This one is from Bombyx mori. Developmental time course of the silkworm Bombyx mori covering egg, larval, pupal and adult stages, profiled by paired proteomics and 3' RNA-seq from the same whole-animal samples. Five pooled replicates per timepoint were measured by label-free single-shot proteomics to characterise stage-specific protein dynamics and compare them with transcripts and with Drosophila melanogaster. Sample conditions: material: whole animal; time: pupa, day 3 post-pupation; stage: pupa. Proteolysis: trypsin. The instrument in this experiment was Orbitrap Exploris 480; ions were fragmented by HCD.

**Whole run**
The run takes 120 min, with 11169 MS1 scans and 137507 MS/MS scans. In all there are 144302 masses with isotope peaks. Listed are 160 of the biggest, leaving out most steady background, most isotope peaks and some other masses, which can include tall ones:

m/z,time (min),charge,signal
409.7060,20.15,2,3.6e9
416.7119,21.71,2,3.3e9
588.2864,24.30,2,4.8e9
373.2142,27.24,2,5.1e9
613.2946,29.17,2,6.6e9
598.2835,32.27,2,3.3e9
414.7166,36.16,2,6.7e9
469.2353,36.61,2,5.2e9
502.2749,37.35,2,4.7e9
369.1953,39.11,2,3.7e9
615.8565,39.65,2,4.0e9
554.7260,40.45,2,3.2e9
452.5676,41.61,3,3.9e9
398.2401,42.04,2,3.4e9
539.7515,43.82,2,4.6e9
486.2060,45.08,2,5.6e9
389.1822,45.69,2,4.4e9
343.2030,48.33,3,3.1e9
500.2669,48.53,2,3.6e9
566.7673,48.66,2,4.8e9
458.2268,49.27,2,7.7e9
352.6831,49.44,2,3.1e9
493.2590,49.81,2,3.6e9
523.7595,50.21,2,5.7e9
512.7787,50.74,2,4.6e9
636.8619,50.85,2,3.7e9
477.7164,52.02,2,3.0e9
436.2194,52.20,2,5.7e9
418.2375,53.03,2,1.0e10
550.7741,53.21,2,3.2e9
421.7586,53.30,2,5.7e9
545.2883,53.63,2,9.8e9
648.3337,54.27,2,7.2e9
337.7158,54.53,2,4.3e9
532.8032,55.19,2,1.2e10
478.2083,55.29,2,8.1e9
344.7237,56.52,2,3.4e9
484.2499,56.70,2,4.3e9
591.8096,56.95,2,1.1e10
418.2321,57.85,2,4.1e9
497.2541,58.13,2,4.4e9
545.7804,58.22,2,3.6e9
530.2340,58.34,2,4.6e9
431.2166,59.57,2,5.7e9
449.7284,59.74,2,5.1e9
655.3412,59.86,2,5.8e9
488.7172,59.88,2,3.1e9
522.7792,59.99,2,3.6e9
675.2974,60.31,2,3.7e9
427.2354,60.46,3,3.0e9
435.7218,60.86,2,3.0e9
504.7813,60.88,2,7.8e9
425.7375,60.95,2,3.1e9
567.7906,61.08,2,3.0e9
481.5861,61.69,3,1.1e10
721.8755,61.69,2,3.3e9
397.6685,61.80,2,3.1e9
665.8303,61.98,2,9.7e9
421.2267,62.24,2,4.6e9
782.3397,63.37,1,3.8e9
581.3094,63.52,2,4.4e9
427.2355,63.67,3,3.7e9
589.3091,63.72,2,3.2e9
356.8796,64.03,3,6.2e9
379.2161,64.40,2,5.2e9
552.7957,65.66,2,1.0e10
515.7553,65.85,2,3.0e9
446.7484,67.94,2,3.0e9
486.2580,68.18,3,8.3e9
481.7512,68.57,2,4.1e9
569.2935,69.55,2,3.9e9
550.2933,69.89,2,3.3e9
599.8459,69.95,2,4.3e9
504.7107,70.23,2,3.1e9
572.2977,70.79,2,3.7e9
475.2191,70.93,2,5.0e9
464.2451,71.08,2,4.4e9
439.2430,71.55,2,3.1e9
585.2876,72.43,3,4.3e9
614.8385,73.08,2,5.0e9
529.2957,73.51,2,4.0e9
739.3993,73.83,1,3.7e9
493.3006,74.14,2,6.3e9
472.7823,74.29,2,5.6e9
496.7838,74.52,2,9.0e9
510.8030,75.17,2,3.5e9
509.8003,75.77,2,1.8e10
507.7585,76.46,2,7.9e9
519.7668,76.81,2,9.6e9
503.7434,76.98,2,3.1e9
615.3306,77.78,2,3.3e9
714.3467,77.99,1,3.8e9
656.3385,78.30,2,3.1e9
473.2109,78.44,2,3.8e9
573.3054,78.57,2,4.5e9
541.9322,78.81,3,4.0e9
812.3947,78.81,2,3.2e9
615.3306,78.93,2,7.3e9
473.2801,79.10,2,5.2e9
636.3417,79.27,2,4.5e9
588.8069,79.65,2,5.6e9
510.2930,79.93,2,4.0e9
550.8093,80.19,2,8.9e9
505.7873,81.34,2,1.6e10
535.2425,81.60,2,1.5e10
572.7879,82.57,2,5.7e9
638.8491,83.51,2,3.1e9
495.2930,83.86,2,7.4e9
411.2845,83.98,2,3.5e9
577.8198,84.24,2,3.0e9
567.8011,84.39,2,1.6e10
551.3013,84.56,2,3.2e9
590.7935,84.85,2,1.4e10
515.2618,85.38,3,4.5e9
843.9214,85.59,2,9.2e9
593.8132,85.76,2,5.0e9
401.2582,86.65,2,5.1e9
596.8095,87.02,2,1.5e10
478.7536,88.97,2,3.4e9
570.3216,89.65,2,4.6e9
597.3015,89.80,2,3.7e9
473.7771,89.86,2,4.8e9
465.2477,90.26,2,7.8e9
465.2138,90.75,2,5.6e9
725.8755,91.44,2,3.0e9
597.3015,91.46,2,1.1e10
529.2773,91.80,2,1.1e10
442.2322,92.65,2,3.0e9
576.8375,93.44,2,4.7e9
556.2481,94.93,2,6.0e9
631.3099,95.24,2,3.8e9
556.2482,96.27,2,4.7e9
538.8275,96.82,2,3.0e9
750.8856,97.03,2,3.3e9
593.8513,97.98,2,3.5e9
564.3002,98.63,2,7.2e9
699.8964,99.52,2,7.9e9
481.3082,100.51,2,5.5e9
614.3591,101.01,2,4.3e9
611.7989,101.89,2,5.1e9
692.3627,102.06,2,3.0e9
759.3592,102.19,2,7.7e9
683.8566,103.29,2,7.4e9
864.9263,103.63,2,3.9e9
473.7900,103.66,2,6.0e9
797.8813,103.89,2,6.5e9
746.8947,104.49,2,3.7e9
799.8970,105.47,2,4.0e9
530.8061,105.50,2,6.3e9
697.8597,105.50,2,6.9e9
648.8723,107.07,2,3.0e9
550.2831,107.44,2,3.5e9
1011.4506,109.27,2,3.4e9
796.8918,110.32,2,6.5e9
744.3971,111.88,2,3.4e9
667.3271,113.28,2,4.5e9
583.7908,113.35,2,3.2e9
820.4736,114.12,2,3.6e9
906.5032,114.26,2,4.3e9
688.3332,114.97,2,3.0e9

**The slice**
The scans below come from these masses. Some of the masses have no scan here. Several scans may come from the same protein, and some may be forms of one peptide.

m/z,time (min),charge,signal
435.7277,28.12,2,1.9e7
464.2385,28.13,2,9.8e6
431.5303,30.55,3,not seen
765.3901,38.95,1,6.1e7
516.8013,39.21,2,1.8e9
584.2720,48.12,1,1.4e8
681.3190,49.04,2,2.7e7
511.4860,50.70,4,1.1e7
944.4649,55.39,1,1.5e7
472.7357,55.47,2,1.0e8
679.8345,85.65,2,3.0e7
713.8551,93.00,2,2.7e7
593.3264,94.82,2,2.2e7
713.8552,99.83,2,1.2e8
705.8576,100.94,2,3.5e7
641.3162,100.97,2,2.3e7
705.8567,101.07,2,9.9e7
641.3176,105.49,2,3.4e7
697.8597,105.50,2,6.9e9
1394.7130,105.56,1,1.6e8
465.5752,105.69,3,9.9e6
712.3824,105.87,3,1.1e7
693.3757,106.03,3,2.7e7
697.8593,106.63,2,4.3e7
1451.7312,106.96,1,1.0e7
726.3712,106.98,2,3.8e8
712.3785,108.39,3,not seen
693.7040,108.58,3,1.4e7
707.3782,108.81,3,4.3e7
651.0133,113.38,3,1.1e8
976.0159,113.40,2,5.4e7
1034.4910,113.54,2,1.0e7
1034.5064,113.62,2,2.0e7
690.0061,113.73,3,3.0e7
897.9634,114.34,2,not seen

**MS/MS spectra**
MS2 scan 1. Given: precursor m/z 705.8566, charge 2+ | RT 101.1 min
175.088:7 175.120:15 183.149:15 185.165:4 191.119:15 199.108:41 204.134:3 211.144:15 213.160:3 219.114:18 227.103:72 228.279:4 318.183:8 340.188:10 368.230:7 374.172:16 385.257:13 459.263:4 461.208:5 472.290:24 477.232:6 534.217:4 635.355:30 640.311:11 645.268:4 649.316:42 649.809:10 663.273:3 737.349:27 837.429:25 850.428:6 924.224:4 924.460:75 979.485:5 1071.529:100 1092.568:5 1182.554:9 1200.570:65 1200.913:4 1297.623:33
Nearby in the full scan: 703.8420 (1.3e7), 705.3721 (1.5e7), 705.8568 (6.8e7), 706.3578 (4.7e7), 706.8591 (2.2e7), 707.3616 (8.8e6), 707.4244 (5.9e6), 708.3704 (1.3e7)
Assignment: IPEFSW[Oxidation]YSPLR
Posterior probability: 90%
Lower-ranked matches: -
Peaks accounted for: y1 175.12, y3 385.26, y4 472.29, y5 635.36, y5^2+ 318.18, y6 837.43, y7 924.46, y8 1071.53, y9 1200.57, y10 1297.62, y10^2+ 649.32, b2 211.14, b3 340.19, y3-NH3 368.23, y9-H2O 1182.55, y10-H2O^2+ 640.31, a2 183.15, PE-CO internal 199.11, PE internal 227.10, PEF internal 374.17, PEFS internal 461.21

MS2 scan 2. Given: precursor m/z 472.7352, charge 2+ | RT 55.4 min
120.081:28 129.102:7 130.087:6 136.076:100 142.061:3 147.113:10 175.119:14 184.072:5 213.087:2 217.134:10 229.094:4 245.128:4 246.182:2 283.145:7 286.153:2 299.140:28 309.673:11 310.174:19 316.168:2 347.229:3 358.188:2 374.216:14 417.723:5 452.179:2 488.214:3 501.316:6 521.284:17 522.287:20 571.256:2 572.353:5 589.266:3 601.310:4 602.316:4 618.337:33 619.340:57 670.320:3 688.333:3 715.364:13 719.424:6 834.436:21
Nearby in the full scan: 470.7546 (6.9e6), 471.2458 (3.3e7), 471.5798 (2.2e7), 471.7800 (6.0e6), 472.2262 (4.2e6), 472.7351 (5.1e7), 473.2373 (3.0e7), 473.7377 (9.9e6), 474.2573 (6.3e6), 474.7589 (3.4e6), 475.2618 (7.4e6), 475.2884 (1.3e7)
Assignment: YYPFAQR
Posterior probability: 95%
Lower-ranked matches: -
Peaks accounted for: y1 175.12, y3 374.22, y4 521.28, y5 618.34, y5^2+ 309.67, b4 571.26, y2-NH3 286.15, y5-NH3 601.31, a2 299.14, PF-CO internal 217.13, PF internal 245.13, PFA internal 316.17, immonium F 120.08, immonium Y 136.08

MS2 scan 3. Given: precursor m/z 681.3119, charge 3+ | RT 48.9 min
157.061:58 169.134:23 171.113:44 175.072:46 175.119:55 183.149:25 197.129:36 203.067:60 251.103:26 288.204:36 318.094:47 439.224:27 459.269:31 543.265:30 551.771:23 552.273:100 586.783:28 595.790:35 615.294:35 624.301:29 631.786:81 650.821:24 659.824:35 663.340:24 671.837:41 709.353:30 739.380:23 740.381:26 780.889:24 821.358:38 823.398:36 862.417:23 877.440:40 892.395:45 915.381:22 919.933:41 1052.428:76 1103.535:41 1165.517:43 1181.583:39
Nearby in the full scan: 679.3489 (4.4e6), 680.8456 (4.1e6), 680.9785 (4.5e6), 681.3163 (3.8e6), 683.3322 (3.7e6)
Assignment: SN[Deamidated]DYELHTEKNYEEIR isolated at M+1
Posterior probability: 90%
Lower-ranked matches: -
Peaks accounted for: y1 175.12, y2 288.20, y5 709.35, y6 823.40, y9 1181.58, y10^2+ 659.82, y12^2+ 780.89, y13^2+ 862.42, y14^2+ 919.93, b2 203.07, b3 318.09, y10-H2O^2+ 650.82, a2 175.07

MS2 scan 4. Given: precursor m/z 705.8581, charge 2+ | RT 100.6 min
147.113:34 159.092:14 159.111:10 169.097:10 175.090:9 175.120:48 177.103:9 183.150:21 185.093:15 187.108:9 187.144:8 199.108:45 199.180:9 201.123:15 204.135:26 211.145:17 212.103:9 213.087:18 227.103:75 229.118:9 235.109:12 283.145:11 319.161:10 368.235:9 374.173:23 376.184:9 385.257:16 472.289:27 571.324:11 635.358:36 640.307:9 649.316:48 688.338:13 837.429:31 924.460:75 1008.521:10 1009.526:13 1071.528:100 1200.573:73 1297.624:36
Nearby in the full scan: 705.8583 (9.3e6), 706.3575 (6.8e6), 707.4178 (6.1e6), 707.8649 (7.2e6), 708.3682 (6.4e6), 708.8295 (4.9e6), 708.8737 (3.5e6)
Same precursor as scan 1. Shared peaks include scan 1's y4, y5, y6, y7, y8, y9, y10 and y10^2+.
Assignment: IPEFSW[Oxidation]YSPLR
Posterior probability: 90%
Lower-ranked matches: -
Peaks accounted for: y1 175.12, y3 385.26, y4 472.29, y5 635.36, y6 837.43, y7 924.46, y8 1071.53, y9 1200.57, y10 1297.62, y10^2+ 649.32, b2 211.15, y3-NH3 368.24, y10-H2O^2+ 640.31, a2 183.15, SP internal 185.09, PE-CO internal 199.11, PE internal 227.10, FS internal 235.11, PEF internal 374.17, immonium W 159.09

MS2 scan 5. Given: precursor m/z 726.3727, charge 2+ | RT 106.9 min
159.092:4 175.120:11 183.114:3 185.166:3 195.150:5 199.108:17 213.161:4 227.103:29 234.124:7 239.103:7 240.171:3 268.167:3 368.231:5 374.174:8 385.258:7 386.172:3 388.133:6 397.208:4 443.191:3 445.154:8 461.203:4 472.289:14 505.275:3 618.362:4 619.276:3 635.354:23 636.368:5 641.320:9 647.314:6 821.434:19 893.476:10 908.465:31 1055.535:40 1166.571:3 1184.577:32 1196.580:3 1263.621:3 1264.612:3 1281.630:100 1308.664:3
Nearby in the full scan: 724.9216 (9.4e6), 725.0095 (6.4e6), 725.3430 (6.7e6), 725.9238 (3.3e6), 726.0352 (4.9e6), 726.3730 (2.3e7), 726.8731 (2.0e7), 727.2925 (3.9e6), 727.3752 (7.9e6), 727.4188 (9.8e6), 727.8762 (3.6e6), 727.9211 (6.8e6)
Compared with scan 4, the neutral mass is about 41.03 Da heavier. Recurring here: scan 4's y1, y3, y4 and y5.
Assignment: [Carbamidomethyl]-IPEFSWYSPLR
Posterior probability: 85%
Lower-ranked matches: -
Peaks accounted for: y1 175.12, y3 385.26, y4 472.29, y5 635.35, y6 821.43, y7 908.47, y8 1055.54, y9 1184.58, y10 1281.63, y10^2+ 641.32, b2 268.17, b3 397.21, y3-NH3 368.23, y9-H2O 1166.57, y10-H2O 1263.62, y10-NH3 1264.61, a2 240.17, PE-CO internal 199.11, PE internal 227.10, PEF internal 374.17, PEFS internal 461.20, immonium W 159.09

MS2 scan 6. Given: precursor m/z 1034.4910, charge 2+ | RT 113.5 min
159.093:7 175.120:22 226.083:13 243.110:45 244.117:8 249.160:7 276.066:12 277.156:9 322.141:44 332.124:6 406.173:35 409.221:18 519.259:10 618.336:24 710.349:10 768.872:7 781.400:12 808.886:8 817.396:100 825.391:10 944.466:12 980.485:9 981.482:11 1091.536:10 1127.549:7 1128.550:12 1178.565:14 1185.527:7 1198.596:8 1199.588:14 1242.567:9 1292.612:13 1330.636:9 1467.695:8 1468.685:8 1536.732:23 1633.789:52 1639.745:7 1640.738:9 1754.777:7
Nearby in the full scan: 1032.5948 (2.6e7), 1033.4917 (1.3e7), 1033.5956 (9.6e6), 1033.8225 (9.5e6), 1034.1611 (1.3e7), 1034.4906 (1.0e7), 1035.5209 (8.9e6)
Assignment: TGYLPPFNSFYYPFAQR
Posterior probability: 90%
Lower-ranked matches: -
Peaks accounted for: y1 175.12, y5 618.34, y6 781.40, y7 944.47, y8 1091.54, y9 1178.57, y10 1292.61, y12 1536.73, y12^2+ 768.87, y13 1633.79, y13^2+ 817.40, b3 322.14, y13-NH3^2+ 808.89, YL-CO internal 249.16, YL internal 277.16

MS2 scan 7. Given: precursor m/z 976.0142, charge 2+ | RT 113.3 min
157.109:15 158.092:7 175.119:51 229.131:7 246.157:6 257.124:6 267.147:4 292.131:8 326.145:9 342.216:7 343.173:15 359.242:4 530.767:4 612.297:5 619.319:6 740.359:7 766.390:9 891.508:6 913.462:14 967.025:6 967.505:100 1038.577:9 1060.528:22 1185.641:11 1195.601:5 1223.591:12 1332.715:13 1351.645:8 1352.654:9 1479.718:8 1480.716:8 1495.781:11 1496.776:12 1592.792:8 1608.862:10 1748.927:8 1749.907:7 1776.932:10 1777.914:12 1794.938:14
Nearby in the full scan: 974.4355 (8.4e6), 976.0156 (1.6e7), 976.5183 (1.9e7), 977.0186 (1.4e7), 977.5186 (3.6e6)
Assignment: RGEIYFFFYQQLLAR
Posterior probability: 99%
Lower-ranked matches: -
Peaks accounted for: y1 175.12, y2 246.16, y3 359.24, y7 891.51, y8 1038.58, y9 1185.64, y10 1332.72, y11 1495.78, y12 1608.86, y14 1794.94, b3 343.17, b5 619.32, b6 766.39, b7 913.46, b8 1060.53, b8^2+ 530.77, b9 1223.59, b9^2+ 612.30, b10 1351.65, b11 1479.72, b11^2+ 740.36, b12 1592.79, y1-H2O 157.11, y1-NH3 158.09, y2-NH3 229.13, y3-NH3 342.22, y14-NH3 1777.91, b3-NH3 326.15, a9 1195.60, p-NH3^2+ 967.51, QQ internal 257.12, YQ internal 292.13, b10 M+1 1352.65, b11 M+1 1480.72, y11 M+1 1496.78

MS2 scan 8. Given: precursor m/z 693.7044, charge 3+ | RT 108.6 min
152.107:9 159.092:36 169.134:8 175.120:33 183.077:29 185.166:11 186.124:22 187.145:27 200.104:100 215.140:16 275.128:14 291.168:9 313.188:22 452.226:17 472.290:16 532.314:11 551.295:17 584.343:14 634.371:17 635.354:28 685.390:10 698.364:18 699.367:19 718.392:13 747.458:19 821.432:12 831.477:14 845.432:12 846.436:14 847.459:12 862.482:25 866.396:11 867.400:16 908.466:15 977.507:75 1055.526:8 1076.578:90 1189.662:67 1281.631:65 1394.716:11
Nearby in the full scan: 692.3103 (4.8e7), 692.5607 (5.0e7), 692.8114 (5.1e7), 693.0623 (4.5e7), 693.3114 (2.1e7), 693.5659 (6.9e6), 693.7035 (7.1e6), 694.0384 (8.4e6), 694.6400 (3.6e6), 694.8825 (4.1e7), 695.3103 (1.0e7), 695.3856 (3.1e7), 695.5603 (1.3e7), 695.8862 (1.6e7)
Compared with scan 5, the neutral mass is about 627.36 Da heavier. Shared peaks include scan 5's y1, y4, y5, y6, y7, y8 and y10.
Assignment: LTN[Deamidated]GLGKIPEFSWYSPLR
Posterior probability: 70%
Lower-ranked matches: -
Peaks accounted for: y1 175.12, y4 472.29, y5 635.35, y6 821.43, y7 908.47, y8 1055.53, y10 1281.63, y11 1394.72, b2 215.14, b7 685.39, a2 187.15, immonium W 159.09

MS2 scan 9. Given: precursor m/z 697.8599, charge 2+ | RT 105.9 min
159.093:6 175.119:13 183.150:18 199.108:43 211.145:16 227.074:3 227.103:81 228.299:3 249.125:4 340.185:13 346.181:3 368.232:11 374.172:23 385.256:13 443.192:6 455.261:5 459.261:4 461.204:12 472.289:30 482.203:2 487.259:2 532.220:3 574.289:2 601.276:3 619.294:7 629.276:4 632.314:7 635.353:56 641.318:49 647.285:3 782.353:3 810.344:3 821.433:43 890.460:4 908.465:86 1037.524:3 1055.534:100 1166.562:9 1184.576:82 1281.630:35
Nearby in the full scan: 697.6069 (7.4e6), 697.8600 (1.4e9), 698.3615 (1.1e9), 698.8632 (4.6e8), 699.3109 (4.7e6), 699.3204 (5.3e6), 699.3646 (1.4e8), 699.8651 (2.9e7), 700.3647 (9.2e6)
Relative to scan 5, this peptide measures about 57.03 Da lighter. Recurring here: scan 5's y4, y5, y6, y7, y8, y9, y10 and y10^2+. Moved by the same mass: that scan's b2 to 211.15, b3 to 340.19.
Assignment: IPEFSWYSPLR
Posterior probability: 99%
Lower-ranked matches: -
Peaks accounted for: y1 175.12, y3 385.26, y4 472.29, y5 635.35, y6 821.43, y7 908.47, y8 1055.53, y9 1184.58, y10 1281.63, y10^2+ 641.32, b2 211.15, b3 340.19, b4 487.26, b5 574.29, y3-NH3 368.23, y4-NH3 455.26, y7-H2O 890.46, y8-H2O 1037.52, y9-H2O 1166.56, y10-H2O^2+ 632.31, a2 183.15, a4 459.26, PE-CO internal 199.11, PE internal 227.10, PEF internal 374.17, PEFS internal 461.20, PEFSW internal 647.29, PEFSWY internal 810.34, immonium W 159.09

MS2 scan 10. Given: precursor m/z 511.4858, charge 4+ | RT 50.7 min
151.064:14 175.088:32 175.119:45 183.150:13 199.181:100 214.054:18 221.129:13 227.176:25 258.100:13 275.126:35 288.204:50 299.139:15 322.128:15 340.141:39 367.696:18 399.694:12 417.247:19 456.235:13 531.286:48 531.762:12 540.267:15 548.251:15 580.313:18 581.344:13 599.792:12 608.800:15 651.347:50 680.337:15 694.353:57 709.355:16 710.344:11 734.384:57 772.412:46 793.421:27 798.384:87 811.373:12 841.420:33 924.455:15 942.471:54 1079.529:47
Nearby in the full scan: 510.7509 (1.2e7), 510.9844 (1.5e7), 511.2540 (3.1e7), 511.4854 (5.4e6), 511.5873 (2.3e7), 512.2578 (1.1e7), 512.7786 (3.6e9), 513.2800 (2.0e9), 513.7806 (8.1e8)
Assignment: SN[Deamidated]DYELHTEKNYEEIR isolated at M+2
Posterior probability: 40%
Lower-ranked matches: SNDYELHTEKN[Deamidated]YEEIR isolated at M+2 (prob. 15%)
Peaks accounted for, assuming the first: y1 175.12, y2 288.20, y3 417.25, y5 709.36, y8-H2O^2+ 531.76

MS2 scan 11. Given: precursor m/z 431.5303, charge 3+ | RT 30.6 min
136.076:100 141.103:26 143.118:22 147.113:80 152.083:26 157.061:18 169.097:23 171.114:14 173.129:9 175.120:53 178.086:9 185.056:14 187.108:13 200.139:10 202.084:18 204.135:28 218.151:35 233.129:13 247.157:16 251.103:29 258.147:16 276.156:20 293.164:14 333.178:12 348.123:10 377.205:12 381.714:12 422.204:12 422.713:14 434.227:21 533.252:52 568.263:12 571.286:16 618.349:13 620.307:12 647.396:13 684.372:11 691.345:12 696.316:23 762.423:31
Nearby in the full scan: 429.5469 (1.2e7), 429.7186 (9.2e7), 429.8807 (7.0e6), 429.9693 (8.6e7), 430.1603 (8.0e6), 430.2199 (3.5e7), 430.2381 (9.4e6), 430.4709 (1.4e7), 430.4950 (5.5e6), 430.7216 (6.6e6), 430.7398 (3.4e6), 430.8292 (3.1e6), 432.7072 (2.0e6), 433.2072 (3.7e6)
Assignment: SNDYELH[Carbamidomethyl]TEK
Posterior probability: 50%
Lower-ranked matches: SNDYELHTEK[Carbamidomethyl] (prob. 20%)
The peaks do not settle the modification site.
Peaks accounted for, assuming the first: y1 147.11, y2 276.16, y3 377.21, y4 571.29, y5 684.37, b2 202.08, y2-H2O 258.15, b2-NH3 185.06, immonium Y 136.08

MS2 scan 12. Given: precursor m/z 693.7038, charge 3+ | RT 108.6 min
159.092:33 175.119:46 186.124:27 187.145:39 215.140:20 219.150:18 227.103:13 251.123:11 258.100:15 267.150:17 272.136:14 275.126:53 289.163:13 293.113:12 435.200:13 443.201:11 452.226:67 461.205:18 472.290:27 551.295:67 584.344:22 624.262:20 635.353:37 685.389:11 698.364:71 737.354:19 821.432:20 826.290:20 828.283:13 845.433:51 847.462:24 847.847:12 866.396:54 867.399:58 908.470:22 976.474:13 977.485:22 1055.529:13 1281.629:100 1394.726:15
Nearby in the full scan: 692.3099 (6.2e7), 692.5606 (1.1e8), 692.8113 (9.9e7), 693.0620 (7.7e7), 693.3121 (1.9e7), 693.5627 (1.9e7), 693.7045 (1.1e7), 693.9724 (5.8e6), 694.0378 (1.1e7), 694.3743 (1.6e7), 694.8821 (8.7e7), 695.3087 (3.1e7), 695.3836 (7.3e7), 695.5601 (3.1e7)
Relative to scan 5, the neutral mass is about 627.36 Da heavier. Shared peaks include scan 5's y1, y4, y5, y6, y7, y8 and y10.
Assignment: LTN[Deamidated]GLGKIPEFSWYSPLR
Posterior probability: 75%
Lower-ranked matches: -
Peaks accounted for: y1 175.12, y4 472.29, y5 635.35, y6 821.43, y7 908.47, y8 1055.53, y10 1281.63, y11 1394.73, b2 215.14, b7 685.39, a2 187.15, PEFS internal 461.21, immonium W 159.09

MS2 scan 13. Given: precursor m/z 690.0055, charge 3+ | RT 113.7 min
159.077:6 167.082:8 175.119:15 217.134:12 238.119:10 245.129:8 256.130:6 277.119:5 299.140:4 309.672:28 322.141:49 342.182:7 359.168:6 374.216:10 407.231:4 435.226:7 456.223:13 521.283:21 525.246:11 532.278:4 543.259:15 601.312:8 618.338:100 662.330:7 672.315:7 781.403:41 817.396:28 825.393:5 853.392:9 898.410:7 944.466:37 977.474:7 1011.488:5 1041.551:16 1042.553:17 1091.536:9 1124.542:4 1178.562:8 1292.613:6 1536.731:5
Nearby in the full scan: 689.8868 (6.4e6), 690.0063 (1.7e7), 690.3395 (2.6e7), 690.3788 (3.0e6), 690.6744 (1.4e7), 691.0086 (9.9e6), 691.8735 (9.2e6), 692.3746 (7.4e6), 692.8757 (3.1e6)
The same neutral mass as scan 6, in a different charge state and at about the same time. Recurring here: scan 6's y5, y6, y7, y8, y9, y10, y12 and y13^2+.
Assignment: TGYLPPFNSFYYPFAQR
Posterior probability: 99%
Lower-ranked matches: -
Peaks accounted for: y1 175.12, y3 374.22, y4 521.28, y5 618.34, y5^2+ 309.67, y6 781.40, y7 944.47, y8 1091.54, y9 1178.56, y10 1292.61, y12 1536.73, y13^2+ 817.40, b2 159.08, b3 322.14, b4 435.23, b5 532.28, b9 977.47, b10 1124.54, y5-NH3 601.31, a4 407.23, PF-CO internal 217.13, PF internal 245.13, PPF internal 342.18, PPFN internal 456.22, PPFNS internal 543.26

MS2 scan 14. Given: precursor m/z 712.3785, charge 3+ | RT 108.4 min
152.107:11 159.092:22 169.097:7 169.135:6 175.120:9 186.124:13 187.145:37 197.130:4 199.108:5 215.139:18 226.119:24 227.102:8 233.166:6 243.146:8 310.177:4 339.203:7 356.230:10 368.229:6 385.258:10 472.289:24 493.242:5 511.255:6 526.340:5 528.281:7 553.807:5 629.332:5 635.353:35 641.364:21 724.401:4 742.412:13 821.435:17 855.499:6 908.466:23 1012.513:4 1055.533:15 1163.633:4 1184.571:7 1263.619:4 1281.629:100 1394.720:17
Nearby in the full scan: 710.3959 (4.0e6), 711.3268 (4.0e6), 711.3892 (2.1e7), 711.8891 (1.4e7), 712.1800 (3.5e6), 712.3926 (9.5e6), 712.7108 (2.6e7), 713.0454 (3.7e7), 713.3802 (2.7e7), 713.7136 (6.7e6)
Against scan 5, this peptide measures about 683.38 Da heavier. Recurring here: that scan's y3, y4, y5, y6, y7, y8, y9 and y10.
Assignment: LTNGLGK[Carbamidomethyl]IPEFSWYSPLR
Posterior probability: 65%
Lower-ranked matches: -
Peaks accounted for: y1 175.12, y3 385.26, y4 472.29, y5 635.35, y6 821.44, y7 908.47, y8 1055.53, y9 1184.57, y10 1281.63, y11 1394.72, b2 215.14, y3-NH3 368.23, y10-H2O 1263.62, b2-H2O 197.13, b7-NH3 724.40, a2 187.15, PE-CO internal 199.11, PE internal 227.10, GK[Carbamidomethyl] internal 243.15, LGK[Carbamidomethyl] internal 356.23, immonium W 159.09

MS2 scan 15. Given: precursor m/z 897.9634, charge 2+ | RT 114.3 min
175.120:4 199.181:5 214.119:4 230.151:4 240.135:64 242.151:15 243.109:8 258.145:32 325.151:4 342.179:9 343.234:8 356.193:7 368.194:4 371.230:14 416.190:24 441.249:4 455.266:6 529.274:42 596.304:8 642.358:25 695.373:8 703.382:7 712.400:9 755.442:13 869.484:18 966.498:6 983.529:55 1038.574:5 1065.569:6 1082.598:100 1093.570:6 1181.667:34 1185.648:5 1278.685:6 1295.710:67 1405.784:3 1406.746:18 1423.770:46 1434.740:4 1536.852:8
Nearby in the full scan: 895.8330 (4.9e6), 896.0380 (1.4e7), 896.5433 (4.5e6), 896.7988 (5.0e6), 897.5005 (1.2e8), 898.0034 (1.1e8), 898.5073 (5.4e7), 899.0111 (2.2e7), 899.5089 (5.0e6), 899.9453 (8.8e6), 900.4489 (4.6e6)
Assignment: GEIYFFFYQQLLAR
Posterior probability: 45%
Lower-ranked matches: -
Peaks accounted for: y1 175.12, y8 1038.57, y9 1185.65

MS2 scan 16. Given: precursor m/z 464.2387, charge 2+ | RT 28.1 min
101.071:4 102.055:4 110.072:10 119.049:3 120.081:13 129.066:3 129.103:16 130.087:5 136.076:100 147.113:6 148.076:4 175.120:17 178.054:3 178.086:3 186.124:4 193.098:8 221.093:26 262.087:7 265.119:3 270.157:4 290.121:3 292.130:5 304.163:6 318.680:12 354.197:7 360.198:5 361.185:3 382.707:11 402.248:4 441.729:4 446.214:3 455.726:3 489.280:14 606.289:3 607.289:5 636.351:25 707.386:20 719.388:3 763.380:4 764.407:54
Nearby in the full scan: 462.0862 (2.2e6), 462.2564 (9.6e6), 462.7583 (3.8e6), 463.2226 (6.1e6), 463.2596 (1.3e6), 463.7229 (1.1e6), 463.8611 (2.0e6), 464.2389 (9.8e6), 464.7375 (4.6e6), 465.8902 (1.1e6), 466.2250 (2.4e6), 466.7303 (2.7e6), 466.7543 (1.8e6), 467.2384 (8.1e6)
Assignment: YGAFK[Carbamidomethyl]ER
Posterior probability: 70%
Lower-ranked matches: -
Peaks accounted for: y1 175.12, y2 304.16, y3 489.28, y4 636.35, y4^2+ 318.68, y5 707.39, y5^2+ 354.20, y6 764.41, y6^2+ 382.71, b2 221.09, b3 292.13, b5-NH3 607.29, a2 193.10, p-NH3^2+ 455.73, GA-CO internal 101.07, GA internal 129.07, immonium E 102.06, immonium F 120.08, immonium Y 136.08

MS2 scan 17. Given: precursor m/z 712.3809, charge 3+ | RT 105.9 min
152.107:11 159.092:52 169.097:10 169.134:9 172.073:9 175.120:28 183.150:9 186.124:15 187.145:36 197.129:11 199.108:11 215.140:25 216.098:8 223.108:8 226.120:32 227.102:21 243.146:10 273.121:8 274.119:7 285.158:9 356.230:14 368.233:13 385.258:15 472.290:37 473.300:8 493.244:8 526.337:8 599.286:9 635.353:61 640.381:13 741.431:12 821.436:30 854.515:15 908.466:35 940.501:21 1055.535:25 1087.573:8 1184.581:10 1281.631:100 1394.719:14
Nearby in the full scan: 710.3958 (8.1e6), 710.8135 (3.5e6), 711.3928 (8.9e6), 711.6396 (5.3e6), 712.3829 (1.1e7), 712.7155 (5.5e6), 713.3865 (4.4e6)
Compared with scan 5, the neutral mass is about 683.39 Da heavier. Shared peaks include that scan's y3, y4, y5, y6, y7, y8, y9 and y10.
Assignment: LTNGLGK[Carbamidomethyl]IPEFSWYSPLR
Posterior probability: 70%
Lower-ranked matches: -
Peaks accounted for: y1 175.12, y3 385.26, y4 472.29, y5 635.35, y6 821.44, y7 908.47, y8 1055.54, y9 1184.58, y10 1281.63, y11 1394.72, b2 215.14, b7 741.43, b8 854.52, y3-NH3 368.23, b2-H2O 197.13, a2 187.15, NG internal 172.07, PE-CO internal 199.11, TN internal 216.10, PE internal 227.10, GK[Carbamidomethyl] internal 243.15, TNG internal 273.12, SW internal 274.12, NGL internal 285.16, LGK[Carbamidomethyl] internal 356.23, immonium W 159.09

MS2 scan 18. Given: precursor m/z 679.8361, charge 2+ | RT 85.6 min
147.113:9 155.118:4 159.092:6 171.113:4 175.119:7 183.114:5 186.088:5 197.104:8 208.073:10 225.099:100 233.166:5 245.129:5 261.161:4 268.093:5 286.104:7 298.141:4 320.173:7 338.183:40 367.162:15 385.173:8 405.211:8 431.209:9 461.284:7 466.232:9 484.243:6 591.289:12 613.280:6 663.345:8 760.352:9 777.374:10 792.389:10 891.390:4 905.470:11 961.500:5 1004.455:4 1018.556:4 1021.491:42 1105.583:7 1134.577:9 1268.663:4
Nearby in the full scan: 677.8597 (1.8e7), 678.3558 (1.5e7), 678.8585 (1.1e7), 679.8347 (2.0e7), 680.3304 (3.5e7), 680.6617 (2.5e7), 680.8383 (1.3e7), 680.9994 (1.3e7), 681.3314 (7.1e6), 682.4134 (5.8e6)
Assignment: SHLPFWWNSGK
Posterior probability: 99%
Lower-ranked matches: -
Peaks accounted for: y1 147.11, y4 405.21, y5 591.29, y6 777.37, y8 1021.49, y9 1134.58, b2 225.10, b3 338.18, b3-H2O 320.17, a2 197.10, PF internal 245.13, PFW internal 431.21, immonium W 159.09

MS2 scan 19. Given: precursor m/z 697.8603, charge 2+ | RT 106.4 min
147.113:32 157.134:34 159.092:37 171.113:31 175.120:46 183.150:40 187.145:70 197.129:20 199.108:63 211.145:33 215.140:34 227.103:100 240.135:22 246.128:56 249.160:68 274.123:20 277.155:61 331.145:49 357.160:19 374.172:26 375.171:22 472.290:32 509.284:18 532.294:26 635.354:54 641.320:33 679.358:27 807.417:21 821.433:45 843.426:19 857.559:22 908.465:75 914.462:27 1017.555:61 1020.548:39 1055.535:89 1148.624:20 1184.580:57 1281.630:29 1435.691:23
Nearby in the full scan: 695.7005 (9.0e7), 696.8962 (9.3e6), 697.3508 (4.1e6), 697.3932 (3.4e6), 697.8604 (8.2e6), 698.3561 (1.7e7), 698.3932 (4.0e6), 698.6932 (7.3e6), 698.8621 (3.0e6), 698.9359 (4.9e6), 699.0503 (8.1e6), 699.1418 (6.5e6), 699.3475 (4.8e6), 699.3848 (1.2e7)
The same precursor as scan 9. The peaks in common include scan 9's y4, y5, y6, y7, y8, y9, y10 and y10^2+.
Assignment: IPEFSWYSPLR
Posterior probability: 99%
Lower-ranked matches: -
Peaks accounted for: y1 175.12, y4 472.29, y5 635.35, y6 821.43, y7 908.47, y8 1055.54, y9 1184.58, y10 1281.63, y10^2+ 641.32, b2 211.15, a2 183.15, PEF internal 374.17, immonium W 159.09
Likely also present: GLC[Carbamidomethyl]ITLSTDDPLQFHFTK [z=3] - y1 147.11, b2 171.11, b3 331.15, y4 532.29, y5 679.36, y6 807.42, y8 1017.56, y12 1435.69

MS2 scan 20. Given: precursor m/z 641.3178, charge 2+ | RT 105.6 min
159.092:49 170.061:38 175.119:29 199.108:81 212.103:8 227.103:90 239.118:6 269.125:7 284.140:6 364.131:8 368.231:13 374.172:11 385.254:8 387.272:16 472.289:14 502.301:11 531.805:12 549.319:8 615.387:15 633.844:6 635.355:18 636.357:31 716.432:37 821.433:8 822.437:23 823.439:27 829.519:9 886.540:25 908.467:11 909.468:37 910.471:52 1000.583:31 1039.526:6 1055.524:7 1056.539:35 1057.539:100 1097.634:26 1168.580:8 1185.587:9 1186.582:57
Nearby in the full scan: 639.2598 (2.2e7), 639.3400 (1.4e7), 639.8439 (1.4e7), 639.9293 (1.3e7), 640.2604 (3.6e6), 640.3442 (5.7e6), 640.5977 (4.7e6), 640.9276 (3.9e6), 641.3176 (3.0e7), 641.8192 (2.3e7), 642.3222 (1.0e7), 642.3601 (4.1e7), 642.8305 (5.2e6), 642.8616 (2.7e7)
Compared with scan 9, this peptide measures about 113.08 Da lighter. The two peak together, so the shorter may have broken off the longer in the ion source. The peaks in common include that scan's y1, y3, y4, y5, y6, y7 and y8. Moved by the same mass: scan 9's b3 to 227.10 (b2 here), b4 to 374.17 (b3 here).
Assignment: PEFSWYSPLR
Posterior probability: 99%
Lower-ranked matches: -
Peaks accounted for: y1 175.12, y3 385.25, y4 472.29, y5 635.36, y6 821.43, y7 908.47, y8 1055.52, b2 227.10, b3 374.17, y3-NH3 368.23, a2 199.11, immonium W 159.09

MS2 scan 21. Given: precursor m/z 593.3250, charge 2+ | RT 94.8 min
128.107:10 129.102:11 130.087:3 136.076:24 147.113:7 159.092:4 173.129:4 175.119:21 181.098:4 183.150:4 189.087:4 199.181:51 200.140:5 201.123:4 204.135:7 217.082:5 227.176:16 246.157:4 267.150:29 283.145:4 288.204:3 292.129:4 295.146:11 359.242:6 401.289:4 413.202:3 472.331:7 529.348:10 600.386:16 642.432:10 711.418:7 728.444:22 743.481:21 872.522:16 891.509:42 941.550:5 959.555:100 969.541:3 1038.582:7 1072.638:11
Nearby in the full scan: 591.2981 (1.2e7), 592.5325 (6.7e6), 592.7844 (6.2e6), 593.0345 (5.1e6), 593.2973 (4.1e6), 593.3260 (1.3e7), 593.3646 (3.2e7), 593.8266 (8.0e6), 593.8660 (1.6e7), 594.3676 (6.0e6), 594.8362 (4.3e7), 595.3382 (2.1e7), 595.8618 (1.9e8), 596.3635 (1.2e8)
Relative to scan 7, this peptide measures about 765.38 Da lighter. Recurring here: scan 7's y1, y2, y3, y7 and y8. Moved by the same mass: scan 7's b8 to 295.15 (b2 here).
Assignment: FFYQQLLAR
Posterior probability: 99%
Lower-ranked matches: -
Peaks accounted for: y1 175.12, y2 246.16, y3 359.24, y4 472.33, y5 600.39, y6 728.44, y7 891.51, y8 1038.58, b2 295.15, y6-NH3 711.42, a2 267.15, immonium Y 136.08

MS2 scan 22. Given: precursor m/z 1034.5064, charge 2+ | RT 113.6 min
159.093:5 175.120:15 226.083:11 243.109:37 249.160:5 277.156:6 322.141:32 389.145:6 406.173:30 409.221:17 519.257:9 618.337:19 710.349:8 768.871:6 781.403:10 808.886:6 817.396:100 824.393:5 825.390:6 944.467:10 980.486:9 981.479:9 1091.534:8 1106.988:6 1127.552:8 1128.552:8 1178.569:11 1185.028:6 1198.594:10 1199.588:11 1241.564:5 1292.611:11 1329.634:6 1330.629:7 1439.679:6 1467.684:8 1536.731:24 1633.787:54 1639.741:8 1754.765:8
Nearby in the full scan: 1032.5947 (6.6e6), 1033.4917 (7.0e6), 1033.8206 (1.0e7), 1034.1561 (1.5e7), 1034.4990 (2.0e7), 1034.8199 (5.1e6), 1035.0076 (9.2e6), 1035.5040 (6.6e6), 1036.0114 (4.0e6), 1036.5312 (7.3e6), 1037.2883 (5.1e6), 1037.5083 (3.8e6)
Same neutral mass as scan 13, at another charge and at about the same time. Recurring here: scan 13's y5, y6, y7, y8, y9, y10, y12 and y13^2+.
Assignment: TGYLPPFNSFYYPFAQR
Posterior probability: 99%
Lower-ranked matches: -
Peaks accounted for: y1 175.12, y5 618.34, y6 781.40, y7 944.47, y8 1091.53, y9 1178.57, y10 1292.61, y11 1439.68, y12 1536.73, y12^2+ 768.87, y13 1633.79, y13^2+ 817.40, b3 322.14, y13-NH3^2+ 808.89, YL-CO internal 249.16, YL internal 277.16

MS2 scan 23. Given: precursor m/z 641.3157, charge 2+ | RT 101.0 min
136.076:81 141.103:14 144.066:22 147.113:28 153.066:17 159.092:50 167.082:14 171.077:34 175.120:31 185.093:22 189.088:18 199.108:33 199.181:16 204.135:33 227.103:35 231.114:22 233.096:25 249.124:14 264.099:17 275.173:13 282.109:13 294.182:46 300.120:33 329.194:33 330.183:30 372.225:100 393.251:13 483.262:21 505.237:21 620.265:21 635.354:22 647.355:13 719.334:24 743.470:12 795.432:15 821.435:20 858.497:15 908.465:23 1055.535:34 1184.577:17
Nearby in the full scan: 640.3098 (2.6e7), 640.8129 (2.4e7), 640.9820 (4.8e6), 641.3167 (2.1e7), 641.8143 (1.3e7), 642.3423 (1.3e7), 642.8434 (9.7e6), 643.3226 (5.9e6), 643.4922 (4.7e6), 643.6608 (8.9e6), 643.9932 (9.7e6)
Same precursor as scan 20, but 5 min earlier. Shared peaks include scan 20's b2, y1, y5, y6, y7 and y8.
Assignment: PEFSWYSPLR
Posterior probability: 99%
Lower-ranked matches: -
Peaks accounted for: y1 175.12, y5 635.35, y6 821.44, y7 908.47, y8 1055.54, y9 1184.58, b2 227.10, a2 199.11, immonium Y 136.08, immonium W 159.09

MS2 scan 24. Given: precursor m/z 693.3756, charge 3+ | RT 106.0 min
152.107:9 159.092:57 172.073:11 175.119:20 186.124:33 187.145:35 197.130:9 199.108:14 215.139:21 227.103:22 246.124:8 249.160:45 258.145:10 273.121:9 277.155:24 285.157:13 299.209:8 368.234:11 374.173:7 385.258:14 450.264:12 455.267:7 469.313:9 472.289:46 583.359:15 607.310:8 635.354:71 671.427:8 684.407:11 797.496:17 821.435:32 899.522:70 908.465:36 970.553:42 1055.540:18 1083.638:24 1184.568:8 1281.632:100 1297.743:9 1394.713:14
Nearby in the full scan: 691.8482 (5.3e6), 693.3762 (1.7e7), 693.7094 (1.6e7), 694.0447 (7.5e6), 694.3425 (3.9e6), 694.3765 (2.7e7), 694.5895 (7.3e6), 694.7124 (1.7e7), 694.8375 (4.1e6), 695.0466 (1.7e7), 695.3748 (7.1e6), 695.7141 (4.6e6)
Relative to scan 5, this peptide measures about 626.37 Da heavier. Recurring here: scan 5's y3, y4, y5, y6, y7, y8, y9 and y10.
Assignment: LTNGLGKIPEFSWYSPLR
Posterior probability: 99%
Lower-ranked matches: -
Peaks accounted for: y1 175.12, y3 385.26, y4 472.29, y5 635.35, y6 821.44, y7 908.47, y8 1055.54, y9 1184.57, y10 1281.63, y11 1394.71, b2 215.14, b7 684.41, b8 797.50, y3-NH3 368.23, y4-NH3 455.27, b2-H2O 197.13, a2 187.15, NG internal 172.07, GK internal 186.12, PE-CO internal 199.11, PE internal 227.10, TNG internal 273.12, NGL internal 285.16, LGK internal 299.21, PEF internal 374.17, immonium W 159.09
Likely also present: YLLSSGYDVIAPMLTRPGK [z=3] - b2 277.16, y6 671.43, y8 899.52, y9 970.55, y10 1083.64, y12 1297.74

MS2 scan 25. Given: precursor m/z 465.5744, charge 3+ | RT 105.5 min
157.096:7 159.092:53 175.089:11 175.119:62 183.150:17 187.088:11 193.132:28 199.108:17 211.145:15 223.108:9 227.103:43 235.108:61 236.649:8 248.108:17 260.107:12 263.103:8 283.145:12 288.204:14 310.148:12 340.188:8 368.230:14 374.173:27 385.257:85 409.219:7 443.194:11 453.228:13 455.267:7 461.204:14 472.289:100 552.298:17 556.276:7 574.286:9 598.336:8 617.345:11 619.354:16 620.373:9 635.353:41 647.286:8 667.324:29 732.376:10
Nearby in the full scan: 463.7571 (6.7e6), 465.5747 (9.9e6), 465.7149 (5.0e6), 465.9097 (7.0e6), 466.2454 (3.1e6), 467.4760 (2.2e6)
The same neutral mass as scan 9, at another charge and at about the same time. The peaks in common include that scan's b2, b3, b5, y1, y3, y4 and y5.
Assignment: IPEFSWYSPLR
Posterior probability: 99%
Lower-ranked matches: -
Peaks accounted for: y1 175.12, y2 288.20, y3 385.26, y3^2+ 193.13, y4 472.29, y4^2+ 236.65, y5 635.35, b2 211.15, b3 340.19, b5 574.29, y3-NH3 368.23, y4-NH3 455.27, y5-H2O 617.35, b5-H2O 556.28, a2 183.15, PE-CO internal 199.11, PE internal 227.10, FS internal 235.11, PEF internal 374.17, PEFS internal 461.20, PEFSW internal 647.29, immonium W 159.09

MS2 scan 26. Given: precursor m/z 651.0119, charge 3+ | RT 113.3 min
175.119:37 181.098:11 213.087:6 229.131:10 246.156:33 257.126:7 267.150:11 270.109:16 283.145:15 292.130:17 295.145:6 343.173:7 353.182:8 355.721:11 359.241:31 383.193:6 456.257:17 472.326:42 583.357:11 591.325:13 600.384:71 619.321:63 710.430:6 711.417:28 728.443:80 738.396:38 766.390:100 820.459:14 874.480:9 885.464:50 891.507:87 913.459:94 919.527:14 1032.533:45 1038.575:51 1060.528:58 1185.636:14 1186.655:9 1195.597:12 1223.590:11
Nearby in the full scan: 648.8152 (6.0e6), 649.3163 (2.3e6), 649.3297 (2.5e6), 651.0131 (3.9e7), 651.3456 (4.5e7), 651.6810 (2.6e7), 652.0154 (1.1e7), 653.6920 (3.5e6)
The same neutral mass as scan 7, at another charge and at about the same time. The peaks in common include scan 7's b8, b9, y1, y2, y3, y7, y8 and y9.
Assignment: RGEIYFFFYQQLLAR
Posterior probability: 99%
Lower-ranked matches: -
Peaks accounted for: y1 175.12, y2 246.16, y3 359.24, y4 472.33, y5 600.38, y6 728.44, y7 891.51, y8 1038.58, y9 1185.64, b3 343.17, b4 456.26, b5 619.32, b6 766.39, b7 913.46, b8 1060.53, b9 1223.59, y2-NH3 229.13, y5-NH3 583.36, y6-NH3 711.42, y7-NH3 874.48, a5 591.33, a6 738.40, a7 885.46, a8 1032.53, a9 1195.60, QQ internal 257.13, FF-CO internal 267.15, YQ internal 292.13, FF internal 295.15

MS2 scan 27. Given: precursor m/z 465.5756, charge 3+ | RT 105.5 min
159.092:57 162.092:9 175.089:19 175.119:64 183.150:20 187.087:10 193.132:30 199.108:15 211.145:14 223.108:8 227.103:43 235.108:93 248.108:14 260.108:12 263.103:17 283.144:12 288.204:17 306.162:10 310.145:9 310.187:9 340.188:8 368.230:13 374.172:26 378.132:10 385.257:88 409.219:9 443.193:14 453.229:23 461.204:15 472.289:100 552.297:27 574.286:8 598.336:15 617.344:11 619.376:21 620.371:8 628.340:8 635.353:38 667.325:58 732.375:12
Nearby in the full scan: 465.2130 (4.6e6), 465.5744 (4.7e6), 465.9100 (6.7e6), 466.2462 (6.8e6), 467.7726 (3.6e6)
Same neutral mass as scan 9, at another charge and at about the same time. Shared peaks include that scan's b2, b3, b5, y1, y3, y4 and y5.
Assignment: IPEFSWYSPLR
Posterior probability: 99%
Lower-ranked matches: -
Peaks accounted for: y1 175.12, y2 288.20, y3 385.26, y3^2+ 193.13, y4 472.29, y5 635.35, b2 211.15, b3 340.19, b5 574.29, y3-NH3 368.23, y5-H2O 617.34, a2 183.15, PE-CO internal 199.11, PE internal 227.10, FS internal 235.11, PEF internal 374.17, PEFS internal 461.20, immonium W 159.09

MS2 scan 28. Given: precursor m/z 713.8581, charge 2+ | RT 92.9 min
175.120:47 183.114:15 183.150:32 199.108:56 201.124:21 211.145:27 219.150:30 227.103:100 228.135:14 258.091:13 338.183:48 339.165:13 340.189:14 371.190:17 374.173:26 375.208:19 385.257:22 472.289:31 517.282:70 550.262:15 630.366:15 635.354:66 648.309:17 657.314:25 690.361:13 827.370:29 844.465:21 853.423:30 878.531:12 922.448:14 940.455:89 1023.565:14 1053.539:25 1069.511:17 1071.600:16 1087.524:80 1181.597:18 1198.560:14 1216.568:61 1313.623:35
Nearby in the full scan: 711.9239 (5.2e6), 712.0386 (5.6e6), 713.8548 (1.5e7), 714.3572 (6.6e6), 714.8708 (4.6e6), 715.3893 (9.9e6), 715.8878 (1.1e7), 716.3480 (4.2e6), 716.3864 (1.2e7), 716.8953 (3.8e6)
Relative to scan 5, this peptide measures about 25.03 Da lighter. The peaks in common include that scan's y1, y3, y4 and y5.
Assignment: IPEFSW[Dioxidation]YSPLR
Posterior probability: 90%
Lower-ranked matches: -
Peaks accounted for: y1 175.12, y3 385.26, y4 472.29, y5 635.35, y6 853.42, y7 940.46, y8 1087.52, y9 1216.57, y10 1313.62, y10^2+ 657.31, b2 211.15, b3 340.19, y7-H2O 922.45, y8-H2O 1069.51, y9-H2O 1198.56, y10-H2O^2+ 648.31, a2 183.15, PE-CO internal 199.11, PE internal 227.10, PEF internal 374.17

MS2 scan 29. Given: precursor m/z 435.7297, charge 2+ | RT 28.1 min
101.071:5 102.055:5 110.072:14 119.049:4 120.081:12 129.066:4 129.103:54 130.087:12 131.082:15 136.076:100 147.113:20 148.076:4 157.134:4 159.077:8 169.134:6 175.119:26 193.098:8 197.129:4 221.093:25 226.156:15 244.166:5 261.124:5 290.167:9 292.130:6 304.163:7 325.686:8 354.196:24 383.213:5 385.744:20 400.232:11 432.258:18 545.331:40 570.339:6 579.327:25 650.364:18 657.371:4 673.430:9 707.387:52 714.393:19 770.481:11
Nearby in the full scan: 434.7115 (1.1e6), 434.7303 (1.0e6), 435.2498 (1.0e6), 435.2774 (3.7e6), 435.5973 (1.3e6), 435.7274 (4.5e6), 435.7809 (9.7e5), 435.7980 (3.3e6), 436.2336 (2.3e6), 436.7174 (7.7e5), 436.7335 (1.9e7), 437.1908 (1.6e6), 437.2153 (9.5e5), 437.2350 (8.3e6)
Assignment: YGAFKER
Posterior probability: 99%
Lower-ranked matches: -
Peaks accounted for: y1 175.12, y2 304.16, y3 432.26, y4 579.33, y4^2+ 290.17, y5 650.36, y5^2+ 325.69, y6 707.39, y6^2+ 354.20, b2 221.09, b3 292.13, a2 193.10, GA-CO internal 101.07, GA internal 129.07, immonium E 102.06, immonium F 120.08, immonium Y 136.08

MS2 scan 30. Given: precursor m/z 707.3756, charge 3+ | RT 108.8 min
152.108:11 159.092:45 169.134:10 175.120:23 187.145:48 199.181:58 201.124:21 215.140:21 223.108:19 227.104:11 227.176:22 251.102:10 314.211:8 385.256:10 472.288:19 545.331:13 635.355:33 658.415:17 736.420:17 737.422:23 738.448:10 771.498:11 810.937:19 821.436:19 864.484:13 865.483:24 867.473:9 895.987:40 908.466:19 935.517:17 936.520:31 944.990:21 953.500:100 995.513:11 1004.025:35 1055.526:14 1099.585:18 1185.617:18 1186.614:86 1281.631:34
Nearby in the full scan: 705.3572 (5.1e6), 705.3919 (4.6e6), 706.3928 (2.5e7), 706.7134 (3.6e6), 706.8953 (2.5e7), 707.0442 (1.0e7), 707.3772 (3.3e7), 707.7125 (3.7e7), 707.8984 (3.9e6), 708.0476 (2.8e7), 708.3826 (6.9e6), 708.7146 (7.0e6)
Assignment: LTNGLGK[Acetyl]IPEFSWYSPLR
Posterior probability: 25%
Lower-ranked matches: [Acetyl]-LTNGLGKIPEFSWYSPLR (prob. 10%)
The peaks do not settle the modification site.
Peaks accounted for, assuming the first: y1 175.12, y3 385.26, y4 472.29, y5 635.36, y6 821.44, y7 908.47, y8 1055.53, y10 1281.63, y16^2+ 953.50, y17^2+ 1004.03, b2 215.14, y16-NH3^2+ 944.99, y17-NH3^2+ 995.51, a2 187.15, YS-CO internal 223.11, PE internal 227.10, YS internal 251.10, immonium W 159.09

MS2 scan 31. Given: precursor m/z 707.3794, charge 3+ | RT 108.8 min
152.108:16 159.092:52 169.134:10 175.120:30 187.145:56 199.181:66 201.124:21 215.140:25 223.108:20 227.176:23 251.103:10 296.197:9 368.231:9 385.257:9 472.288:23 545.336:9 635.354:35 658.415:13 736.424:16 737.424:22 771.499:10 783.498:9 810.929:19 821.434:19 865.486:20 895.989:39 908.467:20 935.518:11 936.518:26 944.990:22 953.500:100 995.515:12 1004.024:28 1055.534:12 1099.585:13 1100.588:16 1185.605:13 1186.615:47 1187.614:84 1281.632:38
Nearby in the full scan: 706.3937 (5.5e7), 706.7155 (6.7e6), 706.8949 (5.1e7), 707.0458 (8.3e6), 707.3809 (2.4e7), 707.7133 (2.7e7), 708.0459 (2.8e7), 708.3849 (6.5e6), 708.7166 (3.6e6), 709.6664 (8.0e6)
Assignment: LTNGLGK[Acetyl]IPEFSWYSPLR
Posterior probability: 30%
Lower-ranked matches: [Acetyl]-LTNGLGKIPEFSWYSPLR (prob. 10%)
The peaks do not settle the modification site.
Peaks accounted for, assuming the first: y1 175.12, y3 385.26, y4 472.29, y5 635.35, y6 821.43, y7 908.47, y8 1055.53, y10 1281.63, y16^2+ 953.50, y17^2+ 1004.02, b2 215.14, y3-NH3 368.23, y16-NH3^2+ 944.99, y17-NH3^2+ 995.52, a2 187.15, YS-CO internal 223.11, YS internal 251.10, immonium W 159.09

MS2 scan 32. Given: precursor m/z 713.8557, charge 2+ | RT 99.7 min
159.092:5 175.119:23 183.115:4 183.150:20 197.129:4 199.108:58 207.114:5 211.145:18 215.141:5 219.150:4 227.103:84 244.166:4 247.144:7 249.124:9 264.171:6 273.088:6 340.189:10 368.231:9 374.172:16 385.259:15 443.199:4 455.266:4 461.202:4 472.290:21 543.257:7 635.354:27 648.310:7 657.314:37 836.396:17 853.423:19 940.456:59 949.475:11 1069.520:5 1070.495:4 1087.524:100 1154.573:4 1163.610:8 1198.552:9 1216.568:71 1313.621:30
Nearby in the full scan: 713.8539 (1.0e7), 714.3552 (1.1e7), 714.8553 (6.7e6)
The same precursor as scan 28, but 7 min later. Recurring here: scan 28's y4, y5, y6, y7, y8, y9, y10 and y10^2+.
Assignment: IPEFSW[Dioxidation]YSPLR
Posterior probability: 90%
Lower-ranked matches: -
Peaks accounted for: y1 175.12, y3 385.26, y4 472.29, y5 635.35, y6 853.42, y7 940.46, y8 1087.52, y9 1216.57, y10 1313.62, y10^2+ 657.31, b2 211.15, b3 340.19, y3-NH3 368.23, y4-NH3 455.27, y6-NH3 836.40, y8-H2O 1069.52, y8-NH3 1070.50, y9-H2O 1198.55, y10-H2O^2+ 648.31, a2 183.15, PE-CO internal 199.11, PE internal 227.10, PEF internal 374.17, PEFS internal 461.20, immonium W 159.09

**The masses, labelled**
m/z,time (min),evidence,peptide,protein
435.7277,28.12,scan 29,YGAFKER,Arylphorin (G9I6Y1)
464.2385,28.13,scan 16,YGAFK[Carbamidomethyl]ER (uncertain),"Arylphorin (G9I6Y1), if the peptide is right"
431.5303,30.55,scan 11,SNDYELH[Carbamidomethyl]TEK (uncertain),"Arylphorin (G9I6Y1), if the peptide is right"
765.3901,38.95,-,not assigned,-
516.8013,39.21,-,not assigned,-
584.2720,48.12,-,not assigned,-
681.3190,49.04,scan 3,SN[Deamidated]DYELHTEKNYEEIR isolated at M+1,Arylphorin (G9I6Y1)
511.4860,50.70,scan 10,SN[Deamidated]DYELHTEKNYEEIR isolated at M+2 (only a guess),"Arylphorin (G9I6Y1), if the peptide is right"
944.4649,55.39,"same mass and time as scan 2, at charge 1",YYPFAQR,Arylphorin (G9I6Y1)
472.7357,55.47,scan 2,YYPFAQR,Arylphorin (G9I6Y1)
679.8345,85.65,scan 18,SHLPFWWNSGK,Arylphorin (G9I6Y1)
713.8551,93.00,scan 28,IPEFSW[Dioxidation]YSPLR,Arylphorin (G9I6Y1)
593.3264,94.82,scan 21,FFYQQLLAR,Arylphorin (G9I6Y1)
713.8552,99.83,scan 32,IPEFSW[Dioxidation]YSPLR,Arylphorin (G9I6Y1)
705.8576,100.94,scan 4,IPEFSW[Oxidation]YSPLR,Arylphorin (G9I6Y1)
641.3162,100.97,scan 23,PEFSWYSPLR,Arylphorin (G9I6Y1)
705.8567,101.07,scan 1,IPEFSW[Oxidation]YSPLR,Arylphorin (G9I6Y1)
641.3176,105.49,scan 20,PEFSWYSPLR,Arylphorin (G9I6Y1)
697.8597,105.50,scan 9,IPEFSWYSPLR,Arylphorin (G9I6Y1)
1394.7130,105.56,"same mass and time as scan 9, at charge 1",IPEFSWYSPLR,Arylphorin (G9I6Y1)
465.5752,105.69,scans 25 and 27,IPEFSWYSPLR,Arylphorin (G9I6Y1)
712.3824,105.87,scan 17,LTNGLGK[Carbamidomethyl]IPEFSWYSPLR (uncertain),"Arylphorin (G9I6Y1), if the peptide is right"
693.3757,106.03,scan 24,LTNGLGKIPEFSWYSPLR,Arylphorin (G9I6Y1)
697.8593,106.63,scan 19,IPEFSWYSPLR,Arylphorin (G9I6Y1)
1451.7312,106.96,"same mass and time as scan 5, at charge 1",[Carbamidomethyl]-IPEFSWYSPLR,Arylphorin (G9I6Y1)
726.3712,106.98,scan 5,[Carbamidomethyl]-IPEFSWYSPLR,Arylphorin (G9I6Y1)
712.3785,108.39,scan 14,LTNGLGK[Carbamidomethyl]IPEFSWYSPLR (uncertain),"Arylphorin (G9I6Y1), if the peptide is right"
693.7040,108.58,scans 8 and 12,LTN[Deamidated]GLGKIPEFSWYSPLR (uncertain),"Arylphorin (G9I6Y1), if the peptide is right"
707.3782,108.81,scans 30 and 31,LTNGLGK[Acetyl]IPEFSWYSPLR (only a guess),"Arylphorin (G9I6Y1), if the peptide is right"
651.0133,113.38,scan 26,RGEIYFFFYQQLLAR,Arylphorin (G9I6Y1)
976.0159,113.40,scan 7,RGEIYFFFYQQLLAR,Arylphorin (G9I6Y1)
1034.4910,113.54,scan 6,TGYLPPFNSFYYPFAQR,Arylphorin (G9I6Y1)
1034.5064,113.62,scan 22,TGYLPPFNSFYYPFAQR,Arylphorin (G9I6Y1)
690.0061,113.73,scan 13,TGYLPPFNSFYYPFAQR,Arylphorin (G9I6Y1)
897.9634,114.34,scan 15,GEIYFFFYQQLLAR (only a guess),"Arylphorin (G9I6Y1), if the peptide is right"

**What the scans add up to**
- Scans 1, 2, 3, 4, 5, 6, 7, 9, 13, 18, 19, 20, 21, 22, 23, 24, 25, 26, 27, 28, 29 and 32: 10 peptides of Arylphorin (100862800, G9I6Y1). These scans cover residues 240-272 and 278-328 of its 696 residues. Scans 8, 10, 11, 12, 14, 15, 16, 17, 30 and 31 may belong here too.